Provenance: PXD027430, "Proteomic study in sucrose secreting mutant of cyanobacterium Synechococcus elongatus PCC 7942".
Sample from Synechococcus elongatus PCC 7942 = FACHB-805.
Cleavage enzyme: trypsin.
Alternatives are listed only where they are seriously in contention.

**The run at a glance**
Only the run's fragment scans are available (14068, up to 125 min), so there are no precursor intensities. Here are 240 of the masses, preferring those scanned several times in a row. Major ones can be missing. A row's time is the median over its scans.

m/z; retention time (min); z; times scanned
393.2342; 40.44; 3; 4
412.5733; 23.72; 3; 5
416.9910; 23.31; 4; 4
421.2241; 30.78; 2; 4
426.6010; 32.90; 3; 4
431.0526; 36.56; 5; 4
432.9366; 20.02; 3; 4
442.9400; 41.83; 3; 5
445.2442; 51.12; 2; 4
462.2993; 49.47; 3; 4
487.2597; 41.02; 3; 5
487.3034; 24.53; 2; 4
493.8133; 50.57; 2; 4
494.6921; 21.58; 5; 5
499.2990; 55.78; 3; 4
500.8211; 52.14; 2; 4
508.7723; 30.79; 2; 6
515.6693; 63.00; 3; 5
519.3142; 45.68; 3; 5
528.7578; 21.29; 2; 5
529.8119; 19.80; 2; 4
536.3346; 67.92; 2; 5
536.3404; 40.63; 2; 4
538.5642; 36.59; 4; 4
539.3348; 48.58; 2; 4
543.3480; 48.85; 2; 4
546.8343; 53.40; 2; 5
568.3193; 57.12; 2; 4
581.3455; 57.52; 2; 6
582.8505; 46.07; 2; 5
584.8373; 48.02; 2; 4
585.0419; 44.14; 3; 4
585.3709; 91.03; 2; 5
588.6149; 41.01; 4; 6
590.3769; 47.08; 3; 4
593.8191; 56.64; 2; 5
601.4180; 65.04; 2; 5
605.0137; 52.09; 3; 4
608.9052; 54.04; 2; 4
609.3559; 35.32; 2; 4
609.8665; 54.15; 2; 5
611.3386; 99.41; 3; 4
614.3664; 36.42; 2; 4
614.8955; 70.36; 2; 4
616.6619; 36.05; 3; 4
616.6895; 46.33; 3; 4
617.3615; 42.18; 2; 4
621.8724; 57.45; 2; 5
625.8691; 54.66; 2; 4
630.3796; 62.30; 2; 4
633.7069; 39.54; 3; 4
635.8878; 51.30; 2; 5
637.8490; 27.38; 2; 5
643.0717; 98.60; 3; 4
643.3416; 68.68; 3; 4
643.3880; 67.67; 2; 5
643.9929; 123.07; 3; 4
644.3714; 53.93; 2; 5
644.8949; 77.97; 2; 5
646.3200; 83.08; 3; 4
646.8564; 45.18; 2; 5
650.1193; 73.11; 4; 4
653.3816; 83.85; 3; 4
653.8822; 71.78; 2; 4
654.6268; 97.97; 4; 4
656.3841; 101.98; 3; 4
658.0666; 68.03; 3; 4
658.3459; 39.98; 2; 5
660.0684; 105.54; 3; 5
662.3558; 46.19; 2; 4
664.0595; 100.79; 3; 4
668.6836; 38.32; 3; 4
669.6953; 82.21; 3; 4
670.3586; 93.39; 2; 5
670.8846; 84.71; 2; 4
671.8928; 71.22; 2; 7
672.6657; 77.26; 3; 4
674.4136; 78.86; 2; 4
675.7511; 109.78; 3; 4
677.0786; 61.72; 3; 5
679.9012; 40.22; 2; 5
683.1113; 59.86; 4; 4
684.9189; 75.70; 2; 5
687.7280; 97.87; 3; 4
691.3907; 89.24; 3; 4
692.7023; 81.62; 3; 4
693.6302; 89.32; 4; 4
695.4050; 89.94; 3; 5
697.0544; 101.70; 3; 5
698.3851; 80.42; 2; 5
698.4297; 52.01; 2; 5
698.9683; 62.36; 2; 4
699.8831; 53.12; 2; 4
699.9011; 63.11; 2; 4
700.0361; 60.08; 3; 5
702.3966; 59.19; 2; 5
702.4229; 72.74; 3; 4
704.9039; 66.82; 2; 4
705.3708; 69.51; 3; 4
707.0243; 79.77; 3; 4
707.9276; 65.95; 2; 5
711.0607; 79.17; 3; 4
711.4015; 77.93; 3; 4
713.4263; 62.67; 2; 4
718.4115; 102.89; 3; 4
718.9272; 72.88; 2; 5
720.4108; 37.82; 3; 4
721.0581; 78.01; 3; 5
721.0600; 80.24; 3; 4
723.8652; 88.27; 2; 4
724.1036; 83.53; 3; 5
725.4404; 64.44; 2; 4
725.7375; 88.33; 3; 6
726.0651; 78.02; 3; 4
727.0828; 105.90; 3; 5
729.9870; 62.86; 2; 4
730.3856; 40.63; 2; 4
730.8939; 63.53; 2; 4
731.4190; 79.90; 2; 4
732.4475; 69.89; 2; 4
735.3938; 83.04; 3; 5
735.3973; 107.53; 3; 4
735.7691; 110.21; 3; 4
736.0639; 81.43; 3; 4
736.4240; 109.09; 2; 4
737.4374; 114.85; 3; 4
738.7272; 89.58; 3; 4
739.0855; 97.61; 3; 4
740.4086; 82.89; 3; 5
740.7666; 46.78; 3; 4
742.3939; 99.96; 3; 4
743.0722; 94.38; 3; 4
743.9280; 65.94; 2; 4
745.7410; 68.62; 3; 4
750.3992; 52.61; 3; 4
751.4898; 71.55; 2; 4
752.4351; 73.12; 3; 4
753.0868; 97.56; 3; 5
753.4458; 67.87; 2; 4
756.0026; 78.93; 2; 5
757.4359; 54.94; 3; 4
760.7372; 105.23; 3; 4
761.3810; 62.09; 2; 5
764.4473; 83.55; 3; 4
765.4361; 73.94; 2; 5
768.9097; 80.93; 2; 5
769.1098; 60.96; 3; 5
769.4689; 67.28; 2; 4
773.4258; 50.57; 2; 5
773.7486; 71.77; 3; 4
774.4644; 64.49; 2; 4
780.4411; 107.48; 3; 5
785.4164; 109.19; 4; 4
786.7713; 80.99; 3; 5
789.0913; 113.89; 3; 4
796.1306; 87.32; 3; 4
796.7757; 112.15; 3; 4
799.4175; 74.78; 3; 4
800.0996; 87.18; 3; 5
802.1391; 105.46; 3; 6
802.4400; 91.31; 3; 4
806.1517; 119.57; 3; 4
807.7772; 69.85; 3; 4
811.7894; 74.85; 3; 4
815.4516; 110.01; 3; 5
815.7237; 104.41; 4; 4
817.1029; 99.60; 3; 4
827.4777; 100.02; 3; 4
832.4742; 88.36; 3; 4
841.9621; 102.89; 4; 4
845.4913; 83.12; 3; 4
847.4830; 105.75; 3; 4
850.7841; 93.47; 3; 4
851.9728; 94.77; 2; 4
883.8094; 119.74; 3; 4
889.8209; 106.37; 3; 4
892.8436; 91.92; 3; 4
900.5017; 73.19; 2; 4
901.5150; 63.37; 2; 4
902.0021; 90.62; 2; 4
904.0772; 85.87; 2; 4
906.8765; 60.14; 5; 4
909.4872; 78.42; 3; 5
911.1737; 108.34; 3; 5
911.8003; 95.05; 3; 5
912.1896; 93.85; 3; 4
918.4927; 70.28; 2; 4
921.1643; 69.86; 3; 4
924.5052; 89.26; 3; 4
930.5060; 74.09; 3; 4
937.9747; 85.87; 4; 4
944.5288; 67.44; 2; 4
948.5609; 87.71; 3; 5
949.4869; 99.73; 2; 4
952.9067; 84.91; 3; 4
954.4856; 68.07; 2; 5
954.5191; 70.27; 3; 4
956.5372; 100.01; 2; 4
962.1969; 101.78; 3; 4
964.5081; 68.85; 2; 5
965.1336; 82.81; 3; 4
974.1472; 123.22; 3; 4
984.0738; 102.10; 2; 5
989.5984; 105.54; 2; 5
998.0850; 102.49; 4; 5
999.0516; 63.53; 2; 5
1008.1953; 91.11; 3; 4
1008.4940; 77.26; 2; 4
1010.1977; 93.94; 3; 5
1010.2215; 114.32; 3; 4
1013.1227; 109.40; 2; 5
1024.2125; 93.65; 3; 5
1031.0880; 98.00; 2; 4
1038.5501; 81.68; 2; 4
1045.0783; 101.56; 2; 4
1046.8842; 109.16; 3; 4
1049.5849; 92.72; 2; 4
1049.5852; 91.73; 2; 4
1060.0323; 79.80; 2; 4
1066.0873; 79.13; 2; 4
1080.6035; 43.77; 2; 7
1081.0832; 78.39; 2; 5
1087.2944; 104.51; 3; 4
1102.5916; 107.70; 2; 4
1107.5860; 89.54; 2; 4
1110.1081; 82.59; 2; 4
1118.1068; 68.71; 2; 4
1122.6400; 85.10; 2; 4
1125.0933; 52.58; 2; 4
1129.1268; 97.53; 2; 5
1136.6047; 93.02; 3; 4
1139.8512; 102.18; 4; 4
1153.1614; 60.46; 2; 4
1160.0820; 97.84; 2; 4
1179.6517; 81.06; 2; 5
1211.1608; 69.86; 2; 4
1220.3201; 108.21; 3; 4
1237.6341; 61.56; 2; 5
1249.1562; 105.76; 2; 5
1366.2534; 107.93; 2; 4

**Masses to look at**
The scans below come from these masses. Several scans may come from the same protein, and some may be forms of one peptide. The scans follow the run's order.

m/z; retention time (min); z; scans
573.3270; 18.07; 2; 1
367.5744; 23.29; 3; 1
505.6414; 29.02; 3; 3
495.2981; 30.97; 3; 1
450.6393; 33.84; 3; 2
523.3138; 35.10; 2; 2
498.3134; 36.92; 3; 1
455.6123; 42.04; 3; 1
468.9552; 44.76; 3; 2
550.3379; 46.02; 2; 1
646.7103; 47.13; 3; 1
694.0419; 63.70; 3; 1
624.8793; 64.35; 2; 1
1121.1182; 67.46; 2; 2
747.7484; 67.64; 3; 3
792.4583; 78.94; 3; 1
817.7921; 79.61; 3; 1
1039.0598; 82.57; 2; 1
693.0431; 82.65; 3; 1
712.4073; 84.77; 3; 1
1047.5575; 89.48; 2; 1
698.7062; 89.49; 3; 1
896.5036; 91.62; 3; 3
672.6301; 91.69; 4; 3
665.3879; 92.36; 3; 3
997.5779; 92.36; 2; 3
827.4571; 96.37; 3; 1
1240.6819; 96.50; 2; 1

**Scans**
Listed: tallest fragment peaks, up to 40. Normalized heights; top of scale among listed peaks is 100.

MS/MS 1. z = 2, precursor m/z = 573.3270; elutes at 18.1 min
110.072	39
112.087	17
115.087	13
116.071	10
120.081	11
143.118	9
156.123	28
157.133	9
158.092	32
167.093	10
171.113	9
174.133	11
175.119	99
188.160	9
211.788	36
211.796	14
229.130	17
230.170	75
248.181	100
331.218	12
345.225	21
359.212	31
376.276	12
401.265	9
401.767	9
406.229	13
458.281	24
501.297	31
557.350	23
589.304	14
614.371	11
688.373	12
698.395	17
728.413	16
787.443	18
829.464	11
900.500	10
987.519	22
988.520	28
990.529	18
Rank 1: [+229.1629]-EVVGNTAAR
Confidence: 0.99
Protein: Large ribosomal subunit protein uL6 (rplF, Q31L21)
Peak identities: 175.119 y1, 230.170 cleaved tag, 158.092 y1-17, 359.212 b1, 458.281 b2, 557.350 b3, 787.443 y8, 229.130 y2-17, 112.087 immonium R-17, 728.413 b5, 589.304 y6, 331.218 a1, 688.373 y7, 829.464 b6, 614.371 b4, 900.500 b7

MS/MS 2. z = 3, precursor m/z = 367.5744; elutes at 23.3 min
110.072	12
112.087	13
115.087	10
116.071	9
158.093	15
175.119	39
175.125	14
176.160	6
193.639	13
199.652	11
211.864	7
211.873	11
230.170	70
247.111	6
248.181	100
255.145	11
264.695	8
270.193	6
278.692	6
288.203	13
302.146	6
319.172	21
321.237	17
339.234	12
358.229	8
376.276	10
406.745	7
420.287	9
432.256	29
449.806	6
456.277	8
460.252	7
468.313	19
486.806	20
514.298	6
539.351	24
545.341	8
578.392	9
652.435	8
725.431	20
Rank 1: [+229.1629]-RVAILGSR
Confidence: 0.99
Protein: DNA recombination-mediator protein A (Synpcc7942_0864, Q31PX5)
Peak identities: 230.170 cleaved tag, 175.119 y1, 432.256 y4, 539.351 b3-17, 319.172 y3, 468.313 b2-17, 158.093 y1-17, 193.639 b1^2, 112.087 immonium R-17, 420.287 b6^2, 545.341 y5, 652.435 b4-17, 358.229 y7^2, 278.692 b3^2, 302.146 y3-17

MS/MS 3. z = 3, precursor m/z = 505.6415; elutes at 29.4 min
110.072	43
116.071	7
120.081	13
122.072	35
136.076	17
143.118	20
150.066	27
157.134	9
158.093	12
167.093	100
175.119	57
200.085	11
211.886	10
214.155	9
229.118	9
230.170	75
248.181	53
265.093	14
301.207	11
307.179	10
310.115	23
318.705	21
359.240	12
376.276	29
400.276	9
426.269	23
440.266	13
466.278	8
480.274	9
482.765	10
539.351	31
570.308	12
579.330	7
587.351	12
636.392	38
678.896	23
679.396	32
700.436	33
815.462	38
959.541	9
Rank 1: [+229.1629]-AVRPPEPYK[+229.1629]
Confidence: 0.99
Protein: Large ribosomal subunit protein uL6 (rplF, Q31L21)
Peak identities: 230.170 cleaved tag, 636.392 y3, 539.351 b3-17, 376.276 y1, 136.076 immonium Y, 440.266 b6^2, 301.207 b1, 480.274 y6^2, 959.541 y6, 400.276 b2

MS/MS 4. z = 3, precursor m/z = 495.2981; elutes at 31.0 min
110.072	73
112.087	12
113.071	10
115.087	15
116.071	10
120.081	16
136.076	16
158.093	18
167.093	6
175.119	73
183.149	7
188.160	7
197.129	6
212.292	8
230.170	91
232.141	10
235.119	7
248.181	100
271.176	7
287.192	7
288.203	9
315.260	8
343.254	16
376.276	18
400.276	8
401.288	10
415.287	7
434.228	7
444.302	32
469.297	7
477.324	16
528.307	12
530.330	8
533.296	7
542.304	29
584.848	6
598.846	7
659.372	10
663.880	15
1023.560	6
Rank 1: [+229.1629]-LTPQREEILR
Confidence: 0.99
Protein: Ferric uptake regulation protein (fur, Q55244)
Peak identities: 230.170 cleaved tag, 175.119 y1, 444.302 b2, 542.304 b7^2, 158.093 y1-17, 343.254 b1, 112.087 immonium R-17, 659.372 y5, 401.288 y3, 288.203 y2, 315.260 a1, 530.330 y4, 271.176 y2-17, 533.296 b7-18^2, 598.846 b8^2, 1023.560 y8-17

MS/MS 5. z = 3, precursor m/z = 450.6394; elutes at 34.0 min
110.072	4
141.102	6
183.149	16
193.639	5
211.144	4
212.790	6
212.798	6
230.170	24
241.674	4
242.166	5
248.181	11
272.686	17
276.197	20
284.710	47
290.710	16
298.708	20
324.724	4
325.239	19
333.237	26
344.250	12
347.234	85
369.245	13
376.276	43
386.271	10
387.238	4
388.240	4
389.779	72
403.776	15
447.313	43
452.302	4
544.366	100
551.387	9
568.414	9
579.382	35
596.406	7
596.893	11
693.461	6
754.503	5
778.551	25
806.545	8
Rank 1: [+229.1629]-RPIPIPAK[+229.1629]
Confidence: 0.99
Protein: Large ribosomal subunit protein uL6 (rplF, Q31L21)
Peak identities: 544.366 y3, 347.234 b4^2, 376.276 y1, 447.313 y2, 579.382 b3-17, 778.551 a5, 230.170 cleaved tag, 298.708 b3^2, 272.686 y3^2, 183.149 internal PI-28, 403.776 b5^2, 369.245 y5-17^2, 386.271 b1, 568.414 a3, 806.545 b5, 596.406 b3, 693.461 b4, 193.639 b1^2, 242.166 b2^2, 754.503 y5, 211.144 internal PI, 452.302 b6^2

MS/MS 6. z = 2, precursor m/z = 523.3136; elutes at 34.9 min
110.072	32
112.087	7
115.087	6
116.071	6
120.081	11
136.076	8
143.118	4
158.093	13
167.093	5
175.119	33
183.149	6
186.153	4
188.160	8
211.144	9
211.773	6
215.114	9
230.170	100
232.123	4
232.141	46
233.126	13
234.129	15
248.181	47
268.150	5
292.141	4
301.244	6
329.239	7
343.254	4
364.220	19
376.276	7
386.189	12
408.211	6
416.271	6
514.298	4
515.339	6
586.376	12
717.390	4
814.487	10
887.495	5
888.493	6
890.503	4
Rank 1: [+229.1629]-VSVAIDGR
Confidence: 0.99
Protein: Large ribosomal subunit protein uL6 (rplF, Q31L21)
Peak identities: 230.170 cleaved tag, 232.141 y2, 175.119 y1, 158.093 y1-17, 586.376 b4, 814.487 b6, 215.114 y2-17, 112.087 immonium R-17, 329.239 b1, 301.244 a1, 515.339 b3, 416.271 b2, 717.390 y7

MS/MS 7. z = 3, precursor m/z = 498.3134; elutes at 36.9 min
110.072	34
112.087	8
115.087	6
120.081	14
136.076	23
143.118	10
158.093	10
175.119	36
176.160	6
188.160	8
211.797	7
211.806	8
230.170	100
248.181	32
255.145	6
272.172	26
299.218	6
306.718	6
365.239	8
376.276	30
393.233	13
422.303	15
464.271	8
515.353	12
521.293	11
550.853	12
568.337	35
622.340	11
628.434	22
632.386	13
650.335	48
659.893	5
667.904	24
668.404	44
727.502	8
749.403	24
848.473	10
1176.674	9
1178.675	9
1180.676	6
Rank 1: [+229.1629]-YAGEVVLRK[+229.1629]
Confidence: 0.99
Protein: Large ribosomal subunit protein uL6 (rplF, Q31L21)
Peak identities: 230.170 cleaved tag, 650.335 b4, 376.276 y1, 749.403 b5, 136.076 immonium Y, 628.434 y3-17, 422.303 y5^2, 393.233 b1, 515.353 y2-17, 550.853 y8^2, 622.340 a4, 521.293 b3, 848.473 b6, 727.502 y4-17, 464.271 b2, 365.239 a1, 112.087 immonium R-17

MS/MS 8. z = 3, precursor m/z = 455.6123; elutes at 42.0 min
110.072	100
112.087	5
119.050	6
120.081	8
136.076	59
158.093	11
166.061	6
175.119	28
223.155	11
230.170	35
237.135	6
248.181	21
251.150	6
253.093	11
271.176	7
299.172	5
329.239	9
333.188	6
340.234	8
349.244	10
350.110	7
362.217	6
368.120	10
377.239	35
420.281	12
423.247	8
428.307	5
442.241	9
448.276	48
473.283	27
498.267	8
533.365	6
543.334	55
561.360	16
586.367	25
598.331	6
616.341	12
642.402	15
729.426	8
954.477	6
Rank 1: [+229.1629]-VVDVHIGQIR
Confidence: 0.99
Protein: Two component transcriptional regulator, winged helix family (Synpcc7942_0556, Q31QT1)
Peak identities: 110.072 immonium H, 543.334 b3, 230.170 cleaved tag, 175.119 y1, 473.283 y4, 586.367 y5, 642.402 b4, 223.155 internal HI-28, 158.093 y1-17, 329.239 b1, 271.176 y2-17, 237.135 internal VH, 362.217 y6^2, 251.150 internal HI, 112.087 immonium R-17, 299.172 internal IGQ, 428.307 b2

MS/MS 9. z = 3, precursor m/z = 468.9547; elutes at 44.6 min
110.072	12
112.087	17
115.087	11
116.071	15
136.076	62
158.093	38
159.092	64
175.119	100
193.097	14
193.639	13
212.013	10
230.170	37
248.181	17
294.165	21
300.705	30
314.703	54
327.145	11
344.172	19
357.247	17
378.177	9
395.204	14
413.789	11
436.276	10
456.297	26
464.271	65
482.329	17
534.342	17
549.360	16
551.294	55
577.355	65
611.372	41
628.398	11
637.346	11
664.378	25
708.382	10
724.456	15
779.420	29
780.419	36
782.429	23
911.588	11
Rank 1: [+229.1629]-RLEIIGVGYR
Confidence: 0.99
Protein: Large ribosomal subunit protein uL6 (rplF, Q31L21)
Peak identities: 175.119 y1, 136.076 immonium Y, 551.294 y5, 314.703 b3^2, 611.372 b3-17, 158.093 y1-17, 230.170 cleaved tag, 456.297 b6^2, 664.378 y6, 534.342 b8^2, 112.087 immonium R-17, 482.329 b2-17, 724.456 b4-17, 395.204 y3, 193.639 b1^2, 911.588 b6, 628.398 b3, 378.177 y3-17

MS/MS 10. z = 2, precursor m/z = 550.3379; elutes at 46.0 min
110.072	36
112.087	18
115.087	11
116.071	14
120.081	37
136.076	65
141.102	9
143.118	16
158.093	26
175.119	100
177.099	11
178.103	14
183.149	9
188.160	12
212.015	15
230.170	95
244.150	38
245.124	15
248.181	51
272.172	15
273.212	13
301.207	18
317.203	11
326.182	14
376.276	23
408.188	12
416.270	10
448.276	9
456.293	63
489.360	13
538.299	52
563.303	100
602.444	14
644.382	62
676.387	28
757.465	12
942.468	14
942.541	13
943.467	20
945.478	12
Rank 1: [+229.1629]-SVLDLPAR
Confidence: 0.99
Protein: Thioredoxin domain-containing protein (Synpcc7942_2539, Q31K50)
Peak identities: 175.119 y1, 230.170 cleaved tag, 456.293 y4, 644.382 b4, 158.093 y1-17, 112.087 immonium R-17, 326.182 y3-17, 757.465 b5, 317.203 b1, 416.270 b2

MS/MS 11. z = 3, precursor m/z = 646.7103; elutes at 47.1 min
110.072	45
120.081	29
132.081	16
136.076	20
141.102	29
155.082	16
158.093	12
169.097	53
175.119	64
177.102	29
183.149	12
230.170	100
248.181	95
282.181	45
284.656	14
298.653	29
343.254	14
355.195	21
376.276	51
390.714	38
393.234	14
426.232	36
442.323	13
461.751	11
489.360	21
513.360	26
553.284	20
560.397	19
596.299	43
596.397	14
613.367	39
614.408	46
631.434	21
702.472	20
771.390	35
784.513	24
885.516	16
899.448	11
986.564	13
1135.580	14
Rank 1: [+229.1629]-DNHIAAAGGSIAAAIK[+229.1629]
Confidence: 0.99
Protein: Probable nicotinate-nucleotide pyrophosphorylase [carboxylating] (Synpcc7942_0951, Q31PN8)
Peak identities: 230.170 cleaved tag, 376.276 y1, 614.408 y4-17, 110.072 immonium H, 596.299 b3, 390.714 b5^2, 426.232 b6^2, 298.653 b3^2, 489.360 y2, 631.434 y4, 355.195 b4^2, 702.472 y5, 553.284 b10-18^2, 560.397 y3, 461.751 b7^2

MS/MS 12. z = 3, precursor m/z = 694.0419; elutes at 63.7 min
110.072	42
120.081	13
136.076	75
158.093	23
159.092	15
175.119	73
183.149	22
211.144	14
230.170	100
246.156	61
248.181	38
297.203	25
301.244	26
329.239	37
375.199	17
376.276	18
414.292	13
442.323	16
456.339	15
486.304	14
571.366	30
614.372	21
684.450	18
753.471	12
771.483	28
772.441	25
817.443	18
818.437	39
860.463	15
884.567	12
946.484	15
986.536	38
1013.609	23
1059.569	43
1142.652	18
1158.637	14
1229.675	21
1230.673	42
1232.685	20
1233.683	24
Rank 1: [+229.1629]-AIAETGVDYISSSAPITR
Confidence: 0.90
Protein: Probable nicotinate-nucleotide pyrophosphorylase [carboxylating] (Synpcc7942_0951, Q31PN8)
Peak identities: 230.170 cleaved tag, 136.076 immonium Y, 175.119 y1, 818.437 y8, 986.536 b8, 772.441 b6, 158.093 y1-17, 614.372 b4, 486.304 y4, 414.292 b2

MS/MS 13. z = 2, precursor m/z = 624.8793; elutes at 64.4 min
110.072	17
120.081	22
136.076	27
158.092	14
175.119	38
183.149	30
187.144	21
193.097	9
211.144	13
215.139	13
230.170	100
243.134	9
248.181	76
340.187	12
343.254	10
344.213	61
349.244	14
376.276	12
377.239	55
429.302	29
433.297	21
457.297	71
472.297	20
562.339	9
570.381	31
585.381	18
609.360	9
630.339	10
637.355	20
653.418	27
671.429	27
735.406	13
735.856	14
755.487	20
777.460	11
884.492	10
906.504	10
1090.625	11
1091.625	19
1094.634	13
Compared with scan 9, this peptide measures about 156.10 Da lighter. The peaks in common include scan 9's y1. Shifted by that mass: scan 9's b3 to 472.297 (b2 here), b6 to 755.487 (b5 here).
Rank 1: [+229.1629]-LEIIGVGYR
Confidence: 0.99
Protein: Large ribosomal subunit protein uL6 (rplF, Q31L21)
Peak identities: 230.170 cleaved tag, 175.119 y1, 136.076 immonium Y, 472.297 b2, 755.487 b5, 585.381 b3, 158.092 y1-17, 777.460 y7, 906.504 y8, 343.254 b1

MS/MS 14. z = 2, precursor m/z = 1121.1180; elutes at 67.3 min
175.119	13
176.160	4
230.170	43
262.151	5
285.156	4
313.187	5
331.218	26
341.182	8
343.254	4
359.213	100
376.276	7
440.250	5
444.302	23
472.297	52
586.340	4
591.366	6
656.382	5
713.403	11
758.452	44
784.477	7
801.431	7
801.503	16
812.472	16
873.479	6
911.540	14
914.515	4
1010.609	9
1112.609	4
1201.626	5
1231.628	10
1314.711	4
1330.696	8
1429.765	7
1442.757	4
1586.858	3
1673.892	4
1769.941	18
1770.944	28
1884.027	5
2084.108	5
Rank 1: [+229.1629]-ELPSGVVVTQEDGNIIVSR
Confidence: 0.99
Protein: Large ribosomal subunit protein uL6 (rplF, Q31L21)
Peak identities: 359.213 b1, 472.297 b2, 758.452 y7, 230.170 cleaved tag, 1770.944 y17 iso1, 331.218 a1, 444.302 a2, 1769.941 y17, 812.472 b6, 911.540 b7, 175.119 y1, 713.403 b5, 1231.628 y11, 1010.609 b8, 341.182 internal PSGV, 1330.696 y12, 1429.765 y13, 784.477 a6, 873.479 y8, 656.382 b4, 440.250 internal PSGVV, 262.151 y2, 285.156 internal GNI, 1112.609 p-17^2

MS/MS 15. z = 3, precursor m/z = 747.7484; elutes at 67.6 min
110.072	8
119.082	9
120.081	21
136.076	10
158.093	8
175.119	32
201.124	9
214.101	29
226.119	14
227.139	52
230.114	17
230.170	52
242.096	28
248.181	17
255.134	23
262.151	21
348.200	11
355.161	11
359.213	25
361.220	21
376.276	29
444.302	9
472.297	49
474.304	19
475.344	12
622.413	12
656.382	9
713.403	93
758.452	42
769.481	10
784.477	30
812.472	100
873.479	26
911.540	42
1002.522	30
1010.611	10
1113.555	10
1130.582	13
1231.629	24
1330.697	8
Same neutral mass as scan 14, in a different charge state and at about the same time. The peaks in common include scan 14's b7, b8, y1, y2, y7, y8, y11 and y12.
Rank 1: [+229.1629]-ELPSGVVVTQEDGNIIVSR
Confidence: 0.99
Protein: Large ribosomal subunit protein uL6 (rplF, Q31L21)
Peak identities: 812.472 b6, 713.403 b5, 230.170 cleaved tag, 472.297 b2, 758.452 y7, 911.540 b7, 175.119 y1, 784.477 a6, 1002.522 y9, 873.479 y8, 359.213 b1, 1231.629 y11, 361.220 y3, 262.151 y2, 474.304 y4, 230.114 internal TQ, 1130.582 y10, 1113.555 y10-17, 1010.611 b8, 201.124 internal VT, 444.302 a2, 656.382 b4, 1330.697 y12, 158.093 y1-17

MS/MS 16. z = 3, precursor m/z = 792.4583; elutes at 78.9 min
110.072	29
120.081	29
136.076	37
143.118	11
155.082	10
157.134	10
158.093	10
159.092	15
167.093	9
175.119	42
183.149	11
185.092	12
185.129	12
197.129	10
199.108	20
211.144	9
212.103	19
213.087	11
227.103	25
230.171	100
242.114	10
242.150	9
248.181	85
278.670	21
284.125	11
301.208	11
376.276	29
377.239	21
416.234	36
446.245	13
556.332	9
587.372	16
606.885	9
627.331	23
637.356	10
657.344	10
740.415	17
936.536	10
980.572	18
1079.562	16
Rank 1: [+229.1629]-ADPNLLTVILPQSLDRQPR
Confidence: 0.90
Protein: DNA recombination-mediator protein A (Synpcc7942_0864, Q31PX5)
Peak identities: 230.171 cleaved tag, 175.119 y1, 416.234 b2, 627.331 b4, 278.670 y4^2, 980.572 y17^2, 740.415 b5, 1079.562 y9-17, 301.208 b1, 936.536 b7-18, 158.093 y1-17, 556.332 y4

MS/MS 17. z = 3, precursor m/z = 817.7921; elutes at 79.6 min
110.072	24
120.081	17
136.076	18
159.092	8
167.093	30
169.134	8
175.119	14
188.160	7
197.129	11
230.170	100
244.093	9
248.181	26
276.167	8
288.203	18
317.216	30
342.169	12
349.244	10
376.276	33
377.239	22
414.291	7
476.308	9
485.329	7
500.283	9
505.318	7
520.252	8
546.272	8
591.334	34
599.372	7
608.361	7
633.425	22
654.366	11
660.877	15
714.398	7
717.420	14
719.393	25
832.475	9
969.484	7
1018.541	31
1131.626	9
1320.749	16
Rank 1: [+229.1629]-FVDQLADLPTQFVDTRK[+229.1629]
Confidence: 0.99
Protein: Probable nicotinate-nucleotide pyrophosphorylase [carboxylating] (Synpcc7942_0951, Q31PN8)
Peak identities: 230.170 cleaved tag, 591.334 b3, 376.276 y1, 1018.541 b7, 317.216 y3^2, 719.393 b4, 633.425 y3, 377.239 b1, 120.081 immonium F, 1320.749 y9, 660.877 y9^2, 717.420 y10^2, 349.244 a1, 476.308 b2, 1131.626 b8, 244.093 internal DQ, 832.475 b5

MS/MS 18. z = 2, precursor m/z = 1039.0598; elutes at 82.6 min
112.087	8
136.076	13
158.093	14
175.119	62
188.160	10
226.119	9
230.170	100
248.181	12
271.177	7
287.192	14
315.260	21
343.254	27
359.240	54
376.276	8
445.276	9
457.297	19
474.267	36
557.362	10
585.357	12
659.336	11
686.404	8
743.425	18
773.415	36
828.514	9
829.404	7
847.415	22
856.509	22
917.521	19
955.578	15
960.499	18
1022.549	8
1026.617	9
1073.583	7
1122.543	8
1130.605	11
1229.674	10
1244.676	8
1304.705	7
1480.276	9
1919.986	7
Rank 1: [+229.1629]-LNQTGLVAYDAIDDALR
Confidence: 0.99
Protein: Thioredoxin domain-containing protein (Synpcc7942_2539, Q31K50)
Peak identities: 230.170 cleaved tag, 175.119 y1, 359.240 y3, 773.415 y7, 474.267 y4, 343.254 b1, 856.509 b6, 315.260 a1, 457.297 b2, 743.425 b5, 955.578 b7, 158.093 y1-17, 136.076 immonium Y, 585.357 b3, 659.336 y12-17^2, 557.362 a3, 1026.617 b8, 828.514 a6, 112.087 immonium R-17, 686.404 b4, 1122.543 y10, 271.177 y2-17, 1304.705 b10

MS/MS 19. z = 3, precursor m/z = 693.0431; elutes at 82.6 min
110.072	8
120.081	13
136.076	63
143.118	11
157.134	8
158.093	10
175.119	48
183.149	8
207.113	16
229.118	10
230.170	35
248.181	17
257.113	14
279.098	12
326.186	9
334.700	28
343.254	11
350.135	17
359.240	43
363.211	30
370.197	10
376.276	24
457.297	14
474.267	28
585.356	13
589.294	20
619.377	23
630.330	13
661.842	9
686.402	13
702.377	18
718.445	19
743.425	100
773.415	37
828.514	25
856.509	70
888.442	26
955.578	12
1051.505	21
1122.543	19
Same neutral mass as scan 18, in a different charge state and at about the same time. Recurring here: that scan's b5, b6, b7, y1, y3, y4, y7 and y10.
Rank 1: [+229.1629]-LNQTGLVAYDAIDDALR
Confidence: 0.99
Protein: Thioredoxin domain-containing protein (Synpcc7942_2539, Q31K50)
Peak identities: 743.425 b5, 856.509 b6, 136.076 immonium Y, 175.119 y1, 359.240 y3, 773.415 y7, 230.170 cleaved tag, 474.267 y4, 888.442 y8, 828.514 a6, 1051.505 y9, 589.294 y5, 1122.543 y10, 702.377 y6, 350.135 internal AYD, 457.297 b2, 585.356 b3, 686.402 b4, 955.578 b7, 279.098 internal YD, 343.254 b1, 229.118 internal ID, 158.093 y1-17

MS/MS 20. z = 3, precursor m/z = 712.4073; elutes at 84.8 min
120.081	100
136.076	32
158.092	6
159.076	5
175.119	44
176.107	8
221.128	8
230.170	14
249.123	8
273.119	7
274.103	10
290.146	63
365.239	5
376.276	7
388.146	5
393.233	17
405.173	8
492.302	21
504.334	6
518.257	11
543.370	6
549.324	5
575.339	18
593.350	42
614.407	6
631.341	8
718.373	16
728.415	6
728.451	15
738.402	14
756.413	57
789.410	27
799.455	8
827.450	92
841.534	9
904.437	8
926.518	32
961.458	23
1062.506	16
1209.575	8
Rank 1: [+229.1629]-TLVANLVEGVDSGFQK[+229.1629]
Confidence: 0.90
Protein: Large ribosomal subunit protein uL6 (rplF, Q31L21)
Peak identities: 120.081 immonium F, 728.451 b5, 230.170 cleaved tag, 841.534 b6, 376.276 y1, 543.370 b3, 614.407 b4, 504.334 y2
Likely co-fragmented peptide: [+229.1629]-YVTYAVFTGDASILDDR, 3+, precursor 712.37. Ions: 175.119 y1, 290.146 y2, 405.173 y3, 492.302 b2, 518.257 y4, 593.350 b3, 631.341 y5, 718.373 y6, 756.413 b4, 789.410 y7, 827.450 b5, 904.437 y8, 926.518 b6, 961.458 y9, 1062.506 y10, 1209.575 y11

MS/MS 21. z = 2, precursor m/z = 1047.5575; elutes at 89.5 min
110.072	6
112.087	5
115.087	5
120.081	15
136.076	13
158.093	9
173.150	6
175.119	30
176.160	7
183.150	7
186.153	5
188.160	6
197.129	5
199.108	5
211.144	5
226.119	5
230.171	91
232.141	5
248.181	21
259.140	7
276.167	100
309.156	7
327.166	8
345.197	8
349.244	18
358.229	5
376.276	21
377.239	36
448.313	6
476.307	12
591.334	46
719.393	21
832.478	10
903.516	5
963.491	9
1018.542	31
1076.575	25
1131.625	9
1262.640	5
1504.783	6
Against scan 17, this peptide measures about 357.25 Da lighter. The peaks in common include scan 17's b1, b2, b3, b4, b5, b7 and b8. Shifted by that mass: that scan's y3 to 276.167 (y2 here), y9 to 963.491 (y8 here).
Rank 1: [+229.1629]-FVDQLADLPTQFVDTR
Confidence: 0.99
Protein: Probable nicotinate-nucleotide pyrophosphorylase [carboxylating] (Synpcc7942_0951, Q31PN8)
Peak identities: 276.167 y2, 230.171 cleaved tag, 591.334 b3, 377.239 b1, 1018.542 b7, 175.119 y1, 1076.575 y9, 719.393 b4, 349.244 a1, 120.081 immonium F, 476.307 b2, 832.478 b5, 963.491 y8, 1131.625 b8, 158.093 y1-17, 327.166 internal PTQ, 259.140 y2-17, 309.156 internal PTQ-18, 183.150 internal LP-28, 448.313 a2, 903.516 b6, 1262.640 y11, 211.144 internal LP, 112.087 immonium R-17, 199.108 internal PT

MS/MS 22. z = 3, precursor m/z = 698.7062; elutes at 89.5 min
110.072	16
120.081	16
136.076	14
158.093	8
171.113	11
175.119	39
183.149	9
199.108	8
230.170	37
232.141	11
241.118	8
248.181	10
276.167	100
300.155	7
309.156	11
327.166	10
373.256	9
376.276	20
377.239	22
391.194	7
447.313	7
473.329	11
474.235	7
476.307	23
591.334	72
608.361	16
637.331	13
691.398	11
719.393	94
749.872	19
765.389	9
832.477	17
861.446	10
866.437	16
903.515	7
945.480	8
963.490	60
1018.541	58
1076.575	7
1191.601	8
Same neutral mass as scan 21, in a different charge state and at about the same time. The peaks in common include that scan's b4, b5, b6, b7, y1, y2, y8 and y9.
Rank 1: [+229.1629]-FVDQLADLPTQFVDTR
Confidence: 0.99
Protein: Probable nicotinate-nucleotide pyrophosphorylase [carboxylating] (Synpcc7942_0951, Q31PN8)
Peak identities: 276.167 y2, 719.393 b4, 591.334 b3, 963.490 y8, 1018.541 b7, 175.119 y1, 230.170 cleaved tag, 476.307 b2, 377.239 b1, 832.477 b5, 120.081 immonium F, 866.437 y7, 637.331 y5, 309.156 internal PTQ-18, 171.113 internal PT-28, 691.398 a4, 327.166 internal PTQ, 765.389 y6, 945.480 y8-18, 199.108 internal PT, 158.093 y1-17, 1191.601 y10, 300.155 internal LAD, 1076.575 y9, 391.194 y3, 903.515 b6, 474.235 internal PTQF

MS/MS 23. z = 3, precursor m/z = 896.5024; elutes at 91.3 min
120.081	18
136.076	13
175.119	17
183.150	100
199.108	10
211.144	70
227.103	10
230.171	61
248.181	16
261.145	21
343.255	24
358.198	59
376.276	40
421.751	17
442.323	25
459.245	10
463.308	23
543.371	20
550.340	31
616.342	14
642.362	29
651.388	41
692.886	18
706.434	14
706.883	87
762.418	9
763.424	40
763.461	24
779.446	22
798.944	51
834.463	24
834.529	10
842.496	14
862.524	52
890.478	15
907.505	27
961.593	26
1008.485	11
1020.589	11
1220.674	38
Rank 1: [+229.1629]-LDRIDELAQELAAIQQTSSK[+229.1629]
Confidence: 0.99
Protein: DNA recombination-mediator protein A (Synpcc7942_0864, Q31PX5)
Peak identities: 706.883 b10^2, 230.171 cleaved tag, 798.944 b12^2, 651.388 y4, 376.276 y1, 763.424 b11^2, 550.340 y3, 642.362 b9^2, 907.505 y6, 834.463 b13^2, 343.255 b1, 463.308 y2, 779.446 y5, 421.751 b5^2, 890.478 y6-17, 842.496 b5, 1020.589 y7, 762.418 y5-17

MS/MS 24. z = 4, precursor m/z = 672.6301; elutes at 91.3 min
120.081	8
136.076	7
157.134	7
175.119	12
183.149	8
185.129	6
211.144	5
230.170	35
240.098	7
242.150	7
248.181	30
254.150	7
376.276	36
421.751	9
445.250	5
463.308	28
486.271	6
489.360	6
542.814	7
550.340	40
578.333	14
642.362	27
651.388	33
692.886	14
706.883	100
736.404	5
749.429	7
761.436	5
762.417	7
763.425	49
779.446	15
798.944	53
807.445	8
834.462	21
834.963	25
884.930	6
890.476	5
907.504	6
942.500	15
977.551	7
The same neutral mass as scan 23, in a different charge state and at about the same time. The peaks in common include scan 23's b12^2, b13^2, y1, y2, y3, y4, y5 and y6.
Rank 1: [+229.1629]-LDRIDELAQELAAIQQTSSK[+229.1629]
Confidence: 0.99
Protein: DNA recombination-mediator protein A (Synpcc7942_0864, Q31PX5)
Peak identities: 706.883 b10^2, 798.944 b12^2, 763.425 b11^2, 550.340 y3, 376.276 y1, 230.170 cleaved tag, 651.388 y4, 463.308 y2, 642.362 b9^2, 834.963 b13^2 iso1, 834.462 b13^2, 779.446 y5, 578.333 b8^2, 421.751 b5^2, 157.134 internal LA-28, 242.150 internal IQ, 542.814 b7^2, 762.417 y5-17, 907.504 y6, 185.129 internal LA, 486.271 b6^2, 445.250 y6-18^2, 761.436 y5-18, 890.476 y6-17

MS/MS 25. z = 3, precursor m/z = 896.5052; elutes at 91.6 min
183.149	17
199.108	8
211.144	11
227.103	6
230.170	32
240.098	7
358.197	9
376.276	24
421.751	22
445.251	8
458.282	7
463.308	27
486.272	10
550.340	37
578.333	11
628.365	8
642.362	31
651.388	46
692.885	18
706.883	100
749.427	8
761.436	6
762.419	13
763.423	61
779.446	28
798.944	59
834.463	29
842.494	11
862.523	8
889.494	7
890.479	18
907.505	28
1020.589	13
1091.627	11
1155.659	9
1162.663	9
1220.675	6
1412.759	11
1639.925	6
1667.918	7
The same neutral mass as scan 24, in a different charge state and at about the same time. Recurring here: that scan's b12^2, b13^2, y1, y2, y3, y4, y5 and y6.
Rank 1: [+229.1629]-LDRIDELAQELAAIQQTSSK[+229.1629]
Confidence: 0.99
Protein: DNA recombination-mediator protein A (Synpcc7942_0864, Q31PX5)
Peak identities: 706.883 b10^2, 763.423 b11^2, 798.944 b12^2, 651.388 y4, 550.340 y3, 230.170 cleaved tag, 642.362 b9^2, 834.463 b13^2, 779.446 y5, 907.505 y6, 463.308 y2, 376.276 y1, 421.751 b5^2, 890.479 y6-17, 1020.589 y7, 762.419 y5-17, 842.494 b5, 1412.759 b10, 1091.627 y8, 578.333 b8^2, 486.272 b6^2, 1162.663 y9, 1155.659 b8, 445.251 y6-18^2, 458.282 b2, 1667.918 b13, 889.494 y6-18, 1639.925 a13, 761.436 y5-18

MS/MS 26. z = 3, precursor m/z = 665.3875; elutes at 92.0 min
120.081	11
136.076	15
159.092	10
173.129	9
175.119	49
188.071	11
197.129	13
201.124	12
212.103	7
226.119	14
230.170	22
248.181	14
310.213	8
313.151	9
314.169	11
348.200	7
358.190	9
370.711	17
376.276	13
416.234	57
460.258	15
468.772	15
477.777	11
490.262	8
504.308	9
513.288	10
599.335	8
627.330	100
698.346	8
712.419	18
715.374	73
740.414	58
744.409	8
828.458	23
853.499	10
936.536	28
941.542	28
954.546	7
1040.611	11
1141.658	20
Compared with scan 16, this peptide measures about 381.21 Da lighter. The peaks in common include scan 16's b2, b4, b5 and y1.
Rank 1: [+229.1629]-ADPNLLTVILPQSLDR
Confidence: 0.99
Protein: DNA recombination-mediator protein A (Synpcc7942_0864, Q31PX5)
Peak identities: 627.330 b4, 715.374 y6, 740.414 b5, 416.234 b2, 175.119 y1, 941.542 y8, 936.536 b7-18, 828.458 y7, 230.170 cleaved tag, 1141.658 y10, 712.419 a5, 226.119 internal PQ, 201.124 internal TV, 1040.611 y9, 853.499 b6, 513.288 b3, 313.151 internal PQS, 173.129 internal TV-28, 358.190 y6^2, 698.346 y6-17, 490.262 y4, 599.335 a4, 954.546 b7, 212.103 internal PN

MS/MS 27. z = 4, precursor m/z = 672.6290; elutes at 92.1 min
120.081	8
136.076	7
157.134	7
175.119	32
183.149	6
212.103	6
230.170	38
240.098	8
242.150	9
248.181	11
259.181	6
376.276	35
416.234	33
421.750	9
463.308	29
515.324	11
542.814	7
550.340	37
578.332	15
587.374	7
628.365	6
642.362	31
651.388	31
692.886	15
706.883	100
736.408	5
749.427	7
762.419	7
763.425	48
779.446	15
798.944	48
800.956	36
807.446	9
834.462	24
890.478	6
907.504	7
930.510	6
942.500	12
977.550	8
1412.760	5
Same neutral mass as scan 23, at another charge. The peaks in common include scan 23's b12^2, b13^2, y1, y2, y3, y4, y5 and y6.
Rank 1: [+229.1629]-LDRIDELAQELAAIQQTSSK[+229.1629]
Confidence: 0.99
Protein: DNA recombination-mediator protein A (Synpcc7942_0864, Q31PX5)
Peak identities: 706.883 b10^2, 798.944 b12^2, 763.425 b11^2, 230.170 cleaved tag, 550.340 y3, 376.276 y1, 651.388 y4, 642.362 b9^2, 463.308 y2, 834.462 b13^2, 779.446 y5, 578.332 b8^2, 242.150 internal IQ, 421.750 b5^2, 762.419 y5-17, 542.814 b7^2, 907.504 y6, 890.478 y6-17, 1412.760 b10

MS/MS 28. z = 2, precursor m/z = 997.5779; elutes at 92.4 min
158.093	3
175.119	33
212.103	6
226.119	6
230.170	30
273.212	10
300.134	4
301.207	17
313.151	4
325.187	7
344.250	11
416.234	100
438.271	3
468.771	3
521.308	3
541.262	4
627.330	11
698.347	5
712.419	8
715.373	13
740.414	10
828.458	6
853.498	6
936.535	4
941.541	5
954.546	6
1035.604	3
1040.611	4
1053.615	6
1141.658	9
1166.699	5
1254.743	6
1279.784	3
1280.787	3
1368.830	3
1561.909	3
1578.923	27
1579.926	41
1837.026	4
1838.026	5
Same neutral mass as scan 26, at another charge and at about the same time. Recurring here: scan 26's b6, b7, y1, y6, y7, y8, y9 and y10.
Rank 1: [+229.1629]-ADPNLLTVILPQSLDR
Confidence: 0.99
Protein: DNA recombination-mediator protein A (Synpcc7942_0864, Q31PX5)
Peak identities: 416.234 b2, 1579.926 y14 iso1, 175.119 y1, 230.170 cleaved tag, 1578.923 y14, 301.207 b1, 715.373 y6, 627.330 b4, 273.212 a1, 740.414 b5, 1141.658 y10, 712.419 a5, 325.187 internal PNL, 853.498 b6, 226.119 internal PQ, 1254.743 y11, 212.103 internal PN, 954.546 b7, 1053.615 b8, 828.458 y7, 941.541 y8, 698.347 y6-17, 1166.699 b9, 1040.611 y9, 936.535 b7-18, 313.151 internal PQS, 541.262 internal PQSLD, 1035.604 b8-18, 158.093 y1-17, 1561.909 y14-17, 438.271 internal PNLL, 1280.787 b10 iso1, 1279.784 b10

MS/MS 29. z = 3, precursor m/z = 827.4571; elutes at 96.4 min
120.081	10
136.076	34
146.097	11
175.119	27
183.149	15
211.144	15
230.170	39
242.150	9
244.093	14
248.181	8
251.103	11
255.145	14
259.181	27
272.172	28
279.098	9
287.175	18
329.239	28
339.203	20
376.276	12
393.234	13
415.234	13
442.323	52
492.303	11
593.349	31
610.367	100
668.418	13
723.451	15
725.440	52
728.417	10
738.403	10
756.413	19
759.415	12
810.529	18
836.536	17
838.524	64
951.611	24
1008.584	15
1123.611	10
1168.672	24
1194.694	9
Rank 1: [+229.1629]-VLPEGLIQDYDGDLIPLQPR
Confidence: 0.99
Protein: Peptidase M14, carboxypeptidase A (SEC0015, Q8KPU3)
Peak identities: 610.367 y5, 838.524 b6, 442.323 b2, 725.440 b5, 230.170 cleaved tag, 136.076 immonium Y, 329.239 b1, 272.172 y2, 175.119 y1, 951.611 b7, 339.203 internal PLQ, 810.529 a6, 836.536 y7, 723.451 y6, 1008.584 y9, 183.149 internal LP-28, 211.144 internal LP, 244.093 internal QD, 255.145 y2-17, 668.418 b4, 251.103 internal DY-28, 1123.611 y10, 242.150 internal IQ, 1194.694 b9, 279.098 internal DY

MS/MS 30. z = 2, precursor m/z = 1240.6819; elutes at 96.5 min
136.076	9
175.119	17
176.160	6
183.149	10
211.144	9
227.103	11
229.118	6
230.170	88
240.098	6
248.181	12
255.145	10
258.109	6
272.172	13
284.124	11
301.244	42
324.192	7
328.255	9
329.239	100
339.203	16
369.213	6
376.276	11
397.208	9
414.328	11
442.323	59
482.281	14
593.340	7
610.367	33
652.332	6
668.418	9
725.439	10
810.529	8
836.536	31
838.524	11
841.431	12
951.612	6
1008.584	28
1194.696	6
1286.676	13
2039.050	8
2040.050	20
Same neutral mass as scan 29, at another charge and at about the same time. Shared peaks include scan 29's b6, b7, b9, y1, y2, y5, y7 and y9.
Rank 1: [+229.1629]-VLPEGLIQDYDGDLIPLQPR
Confidence: 0.99
Protein: Peptidase M14, carboxypeptidase A (SEC0015, Q8KPU3)
Peak identities: 329.239 b1, 230.170 cleaved tag, 442.323 b2, 301.244 a1, 610.367 y5, 836.536 y7, 1008.584 y9, 175.119 y1, 339.203 internal PLQ, 272.172 y2, 1286.676 y11, 838.524 b6, 227.103 internal PE, 284.124 internal PEG, 414.328 a2, 255.145 y2-17, 183.149 internal LP-28, 725.439 b5, 668.418 b4, 211.144 internal LP, 136.076 immonium Y, 397.208 internal LPEG, 2039.050 y18, 810.529 a6, 593.340 y5-17, 229.118 internal DL, 951.612 b7, 1194.696 b9

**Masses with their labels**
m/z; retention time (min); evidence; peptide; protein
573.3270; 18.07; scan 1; [+229.1629]-EVVGNTAAR; rplF
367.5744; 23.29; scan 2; [+229.1629]-RVAILGSR; DNA recombination-mediator protein A (Q31PX5)
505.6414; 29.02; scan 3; [+229.1629]-AVRPPEPYK[+229.1629]; rplF
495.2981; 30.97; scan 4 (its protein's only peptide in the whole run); [+229.1629]-LTPQREEILR; fur (rests on one peptide)
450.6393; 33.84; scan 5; [+229.1629]-RPIPIPAK[+229.1629]; rplF
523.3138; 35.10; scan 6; [+229.1629]-VSVAIDGR; rplF
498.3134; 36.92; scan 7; [+229.1629]-YAGEVVLRK[+229.1629]; rplF
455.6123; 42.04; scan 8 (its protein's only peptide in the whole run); [+229.1629]-VVDVHIGQIR; Two component transcriptional regulator, winged helix family (Q31QT1) (rests on one peptide)
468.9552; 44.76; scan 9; [+229.1629]-RLEIIGVGYR; rplF
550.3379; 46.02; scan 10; [+229.1629]-SVLDLPAR; Thioredoxin domain-containing protein (Q31K50)
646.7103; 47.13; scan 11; [+229.1629]-DNHIAAAGGSIAAAIK[+229.1629]; Probable nicotinate-nucleotide pyrophosphorylase [carboxylating] (Q31PN8)
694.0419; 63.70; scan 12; [+229.1629]-AIAETGVDYISSSAPITR; Probable nicotinate-nucleotide pyrophosphorylase [carboxylating] (Q31PN8)
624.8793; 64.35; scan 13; [+229.1629]-LEIIGVGYR; rplF
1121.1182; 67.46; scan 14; [+229.1629]-ELPSGVVVTQEDGNIIVSR; rplF
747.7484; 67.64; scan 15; [+229.1629]-ELPSGVVVTQEDGNIIVSR; rplF
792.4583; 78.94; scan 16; [+229.1629]-ADPNLLTVILPQSLDRQPR; DNA recombination-mediator protein A (Q31PX5)
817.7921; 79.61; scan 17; [+229.1629]-FVDQLADLPTQFVDTRK[+229.1629]; Probable nicotinate-nucleotide pyrophosphorylase [carboxylating] (Q31PN8)
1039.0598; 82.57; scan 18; [+229.1629]-LNQTGLVAYDAIDDALR; Thioredoxin domain-containing protein (Q31K50)
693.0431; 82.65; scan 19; [+229.1629]-LNQTGLVAYDAIDDALR; Thioredoxin domain-containing protein (Q31K50)
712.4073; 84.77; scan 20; [+229.1629]-TLVANLVEGVDSGFQK[+229.1629]; rplF
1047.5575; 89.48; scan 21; [+229.1629]-FVDQLADLPTQFVDTR; Probable nicotinate-nucleotide pyrophosphorylase [carboxylating] (Q31PN8)
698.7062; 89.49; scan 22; [+229.1629]-FVDQLADLPTQFVDTR; Probable nicotinate-nucleotide pyrophosphorylase [carboxylating] (Q31PN8)
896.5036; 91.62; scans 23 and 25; [+229.1629]-LDRIDELAQELAAIQQTSSK[+229.1629]; DNA recombination-mediator protein A (Q31PX5)
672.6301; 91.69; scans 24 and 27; [+229.1629]-LDRIDELAQELAAIQQTSSK[+229.1629]; DNA recombination-mediator protein A (Q31PX5)
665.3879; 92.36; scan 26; [+229.1629]-ADPNLLTVILPQSLDR; DNA recombination-mediator protein A (Q31PX5)
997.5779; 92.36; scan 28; [+229.1629]-ADPNLLTVILPQSLDR; DNA recombination-mediator protein A (Q31PX5)
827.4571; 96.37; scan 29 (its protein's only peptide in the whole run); [+229.1629]-VLPEGLIQDYDGDLIPLQPR; Peptidase M14, carboxypeptidase A (Q8KPU3) (rests on one peptide)
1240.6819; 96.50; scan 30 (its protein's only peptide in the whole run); [+229.1629]-VLPEGLIQDYDGDLIPLQPR; Peptidase M14, carboxypeptidase A (Q8KPU3) (rests on one peptide)

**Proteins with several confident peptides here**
- Scans 1, 3, 5, 6, 7, 9, 13, 14, 15 and 20: 9 peptides of Large ribosomal subunit protein uL6 (rplF, Q31L21). These scans cover residues 7-22, 36-54, 70-95, 139-147, 150-158 and 164-172 of its 179 residues.
- Scans 2, 16, 23, 24, 25, 26, 27 and 28: 4 peptides of DNA recombination-mediator protein A (Synpcc7942_0864, Q31PX5). These scans cover residues 12-39 and 82-100 of its 172 residues.
- Scans 10, 18 and 19: 2 peptides of Thioredoxin domain-containing protein (Synpcc7942_2539, Q31K50). These scans cover residues 137-161 of its 181 residues.
- Scans 11, 12, 17, 21 and 22: 4 peptides of Probable nicotinate-nucleotide pyrophosphorylase [carboxylating] (Synpcc7942_0951, Q31PN8). These scans cover residues 118-134, 167-182 and 254-271 of its 282 residues.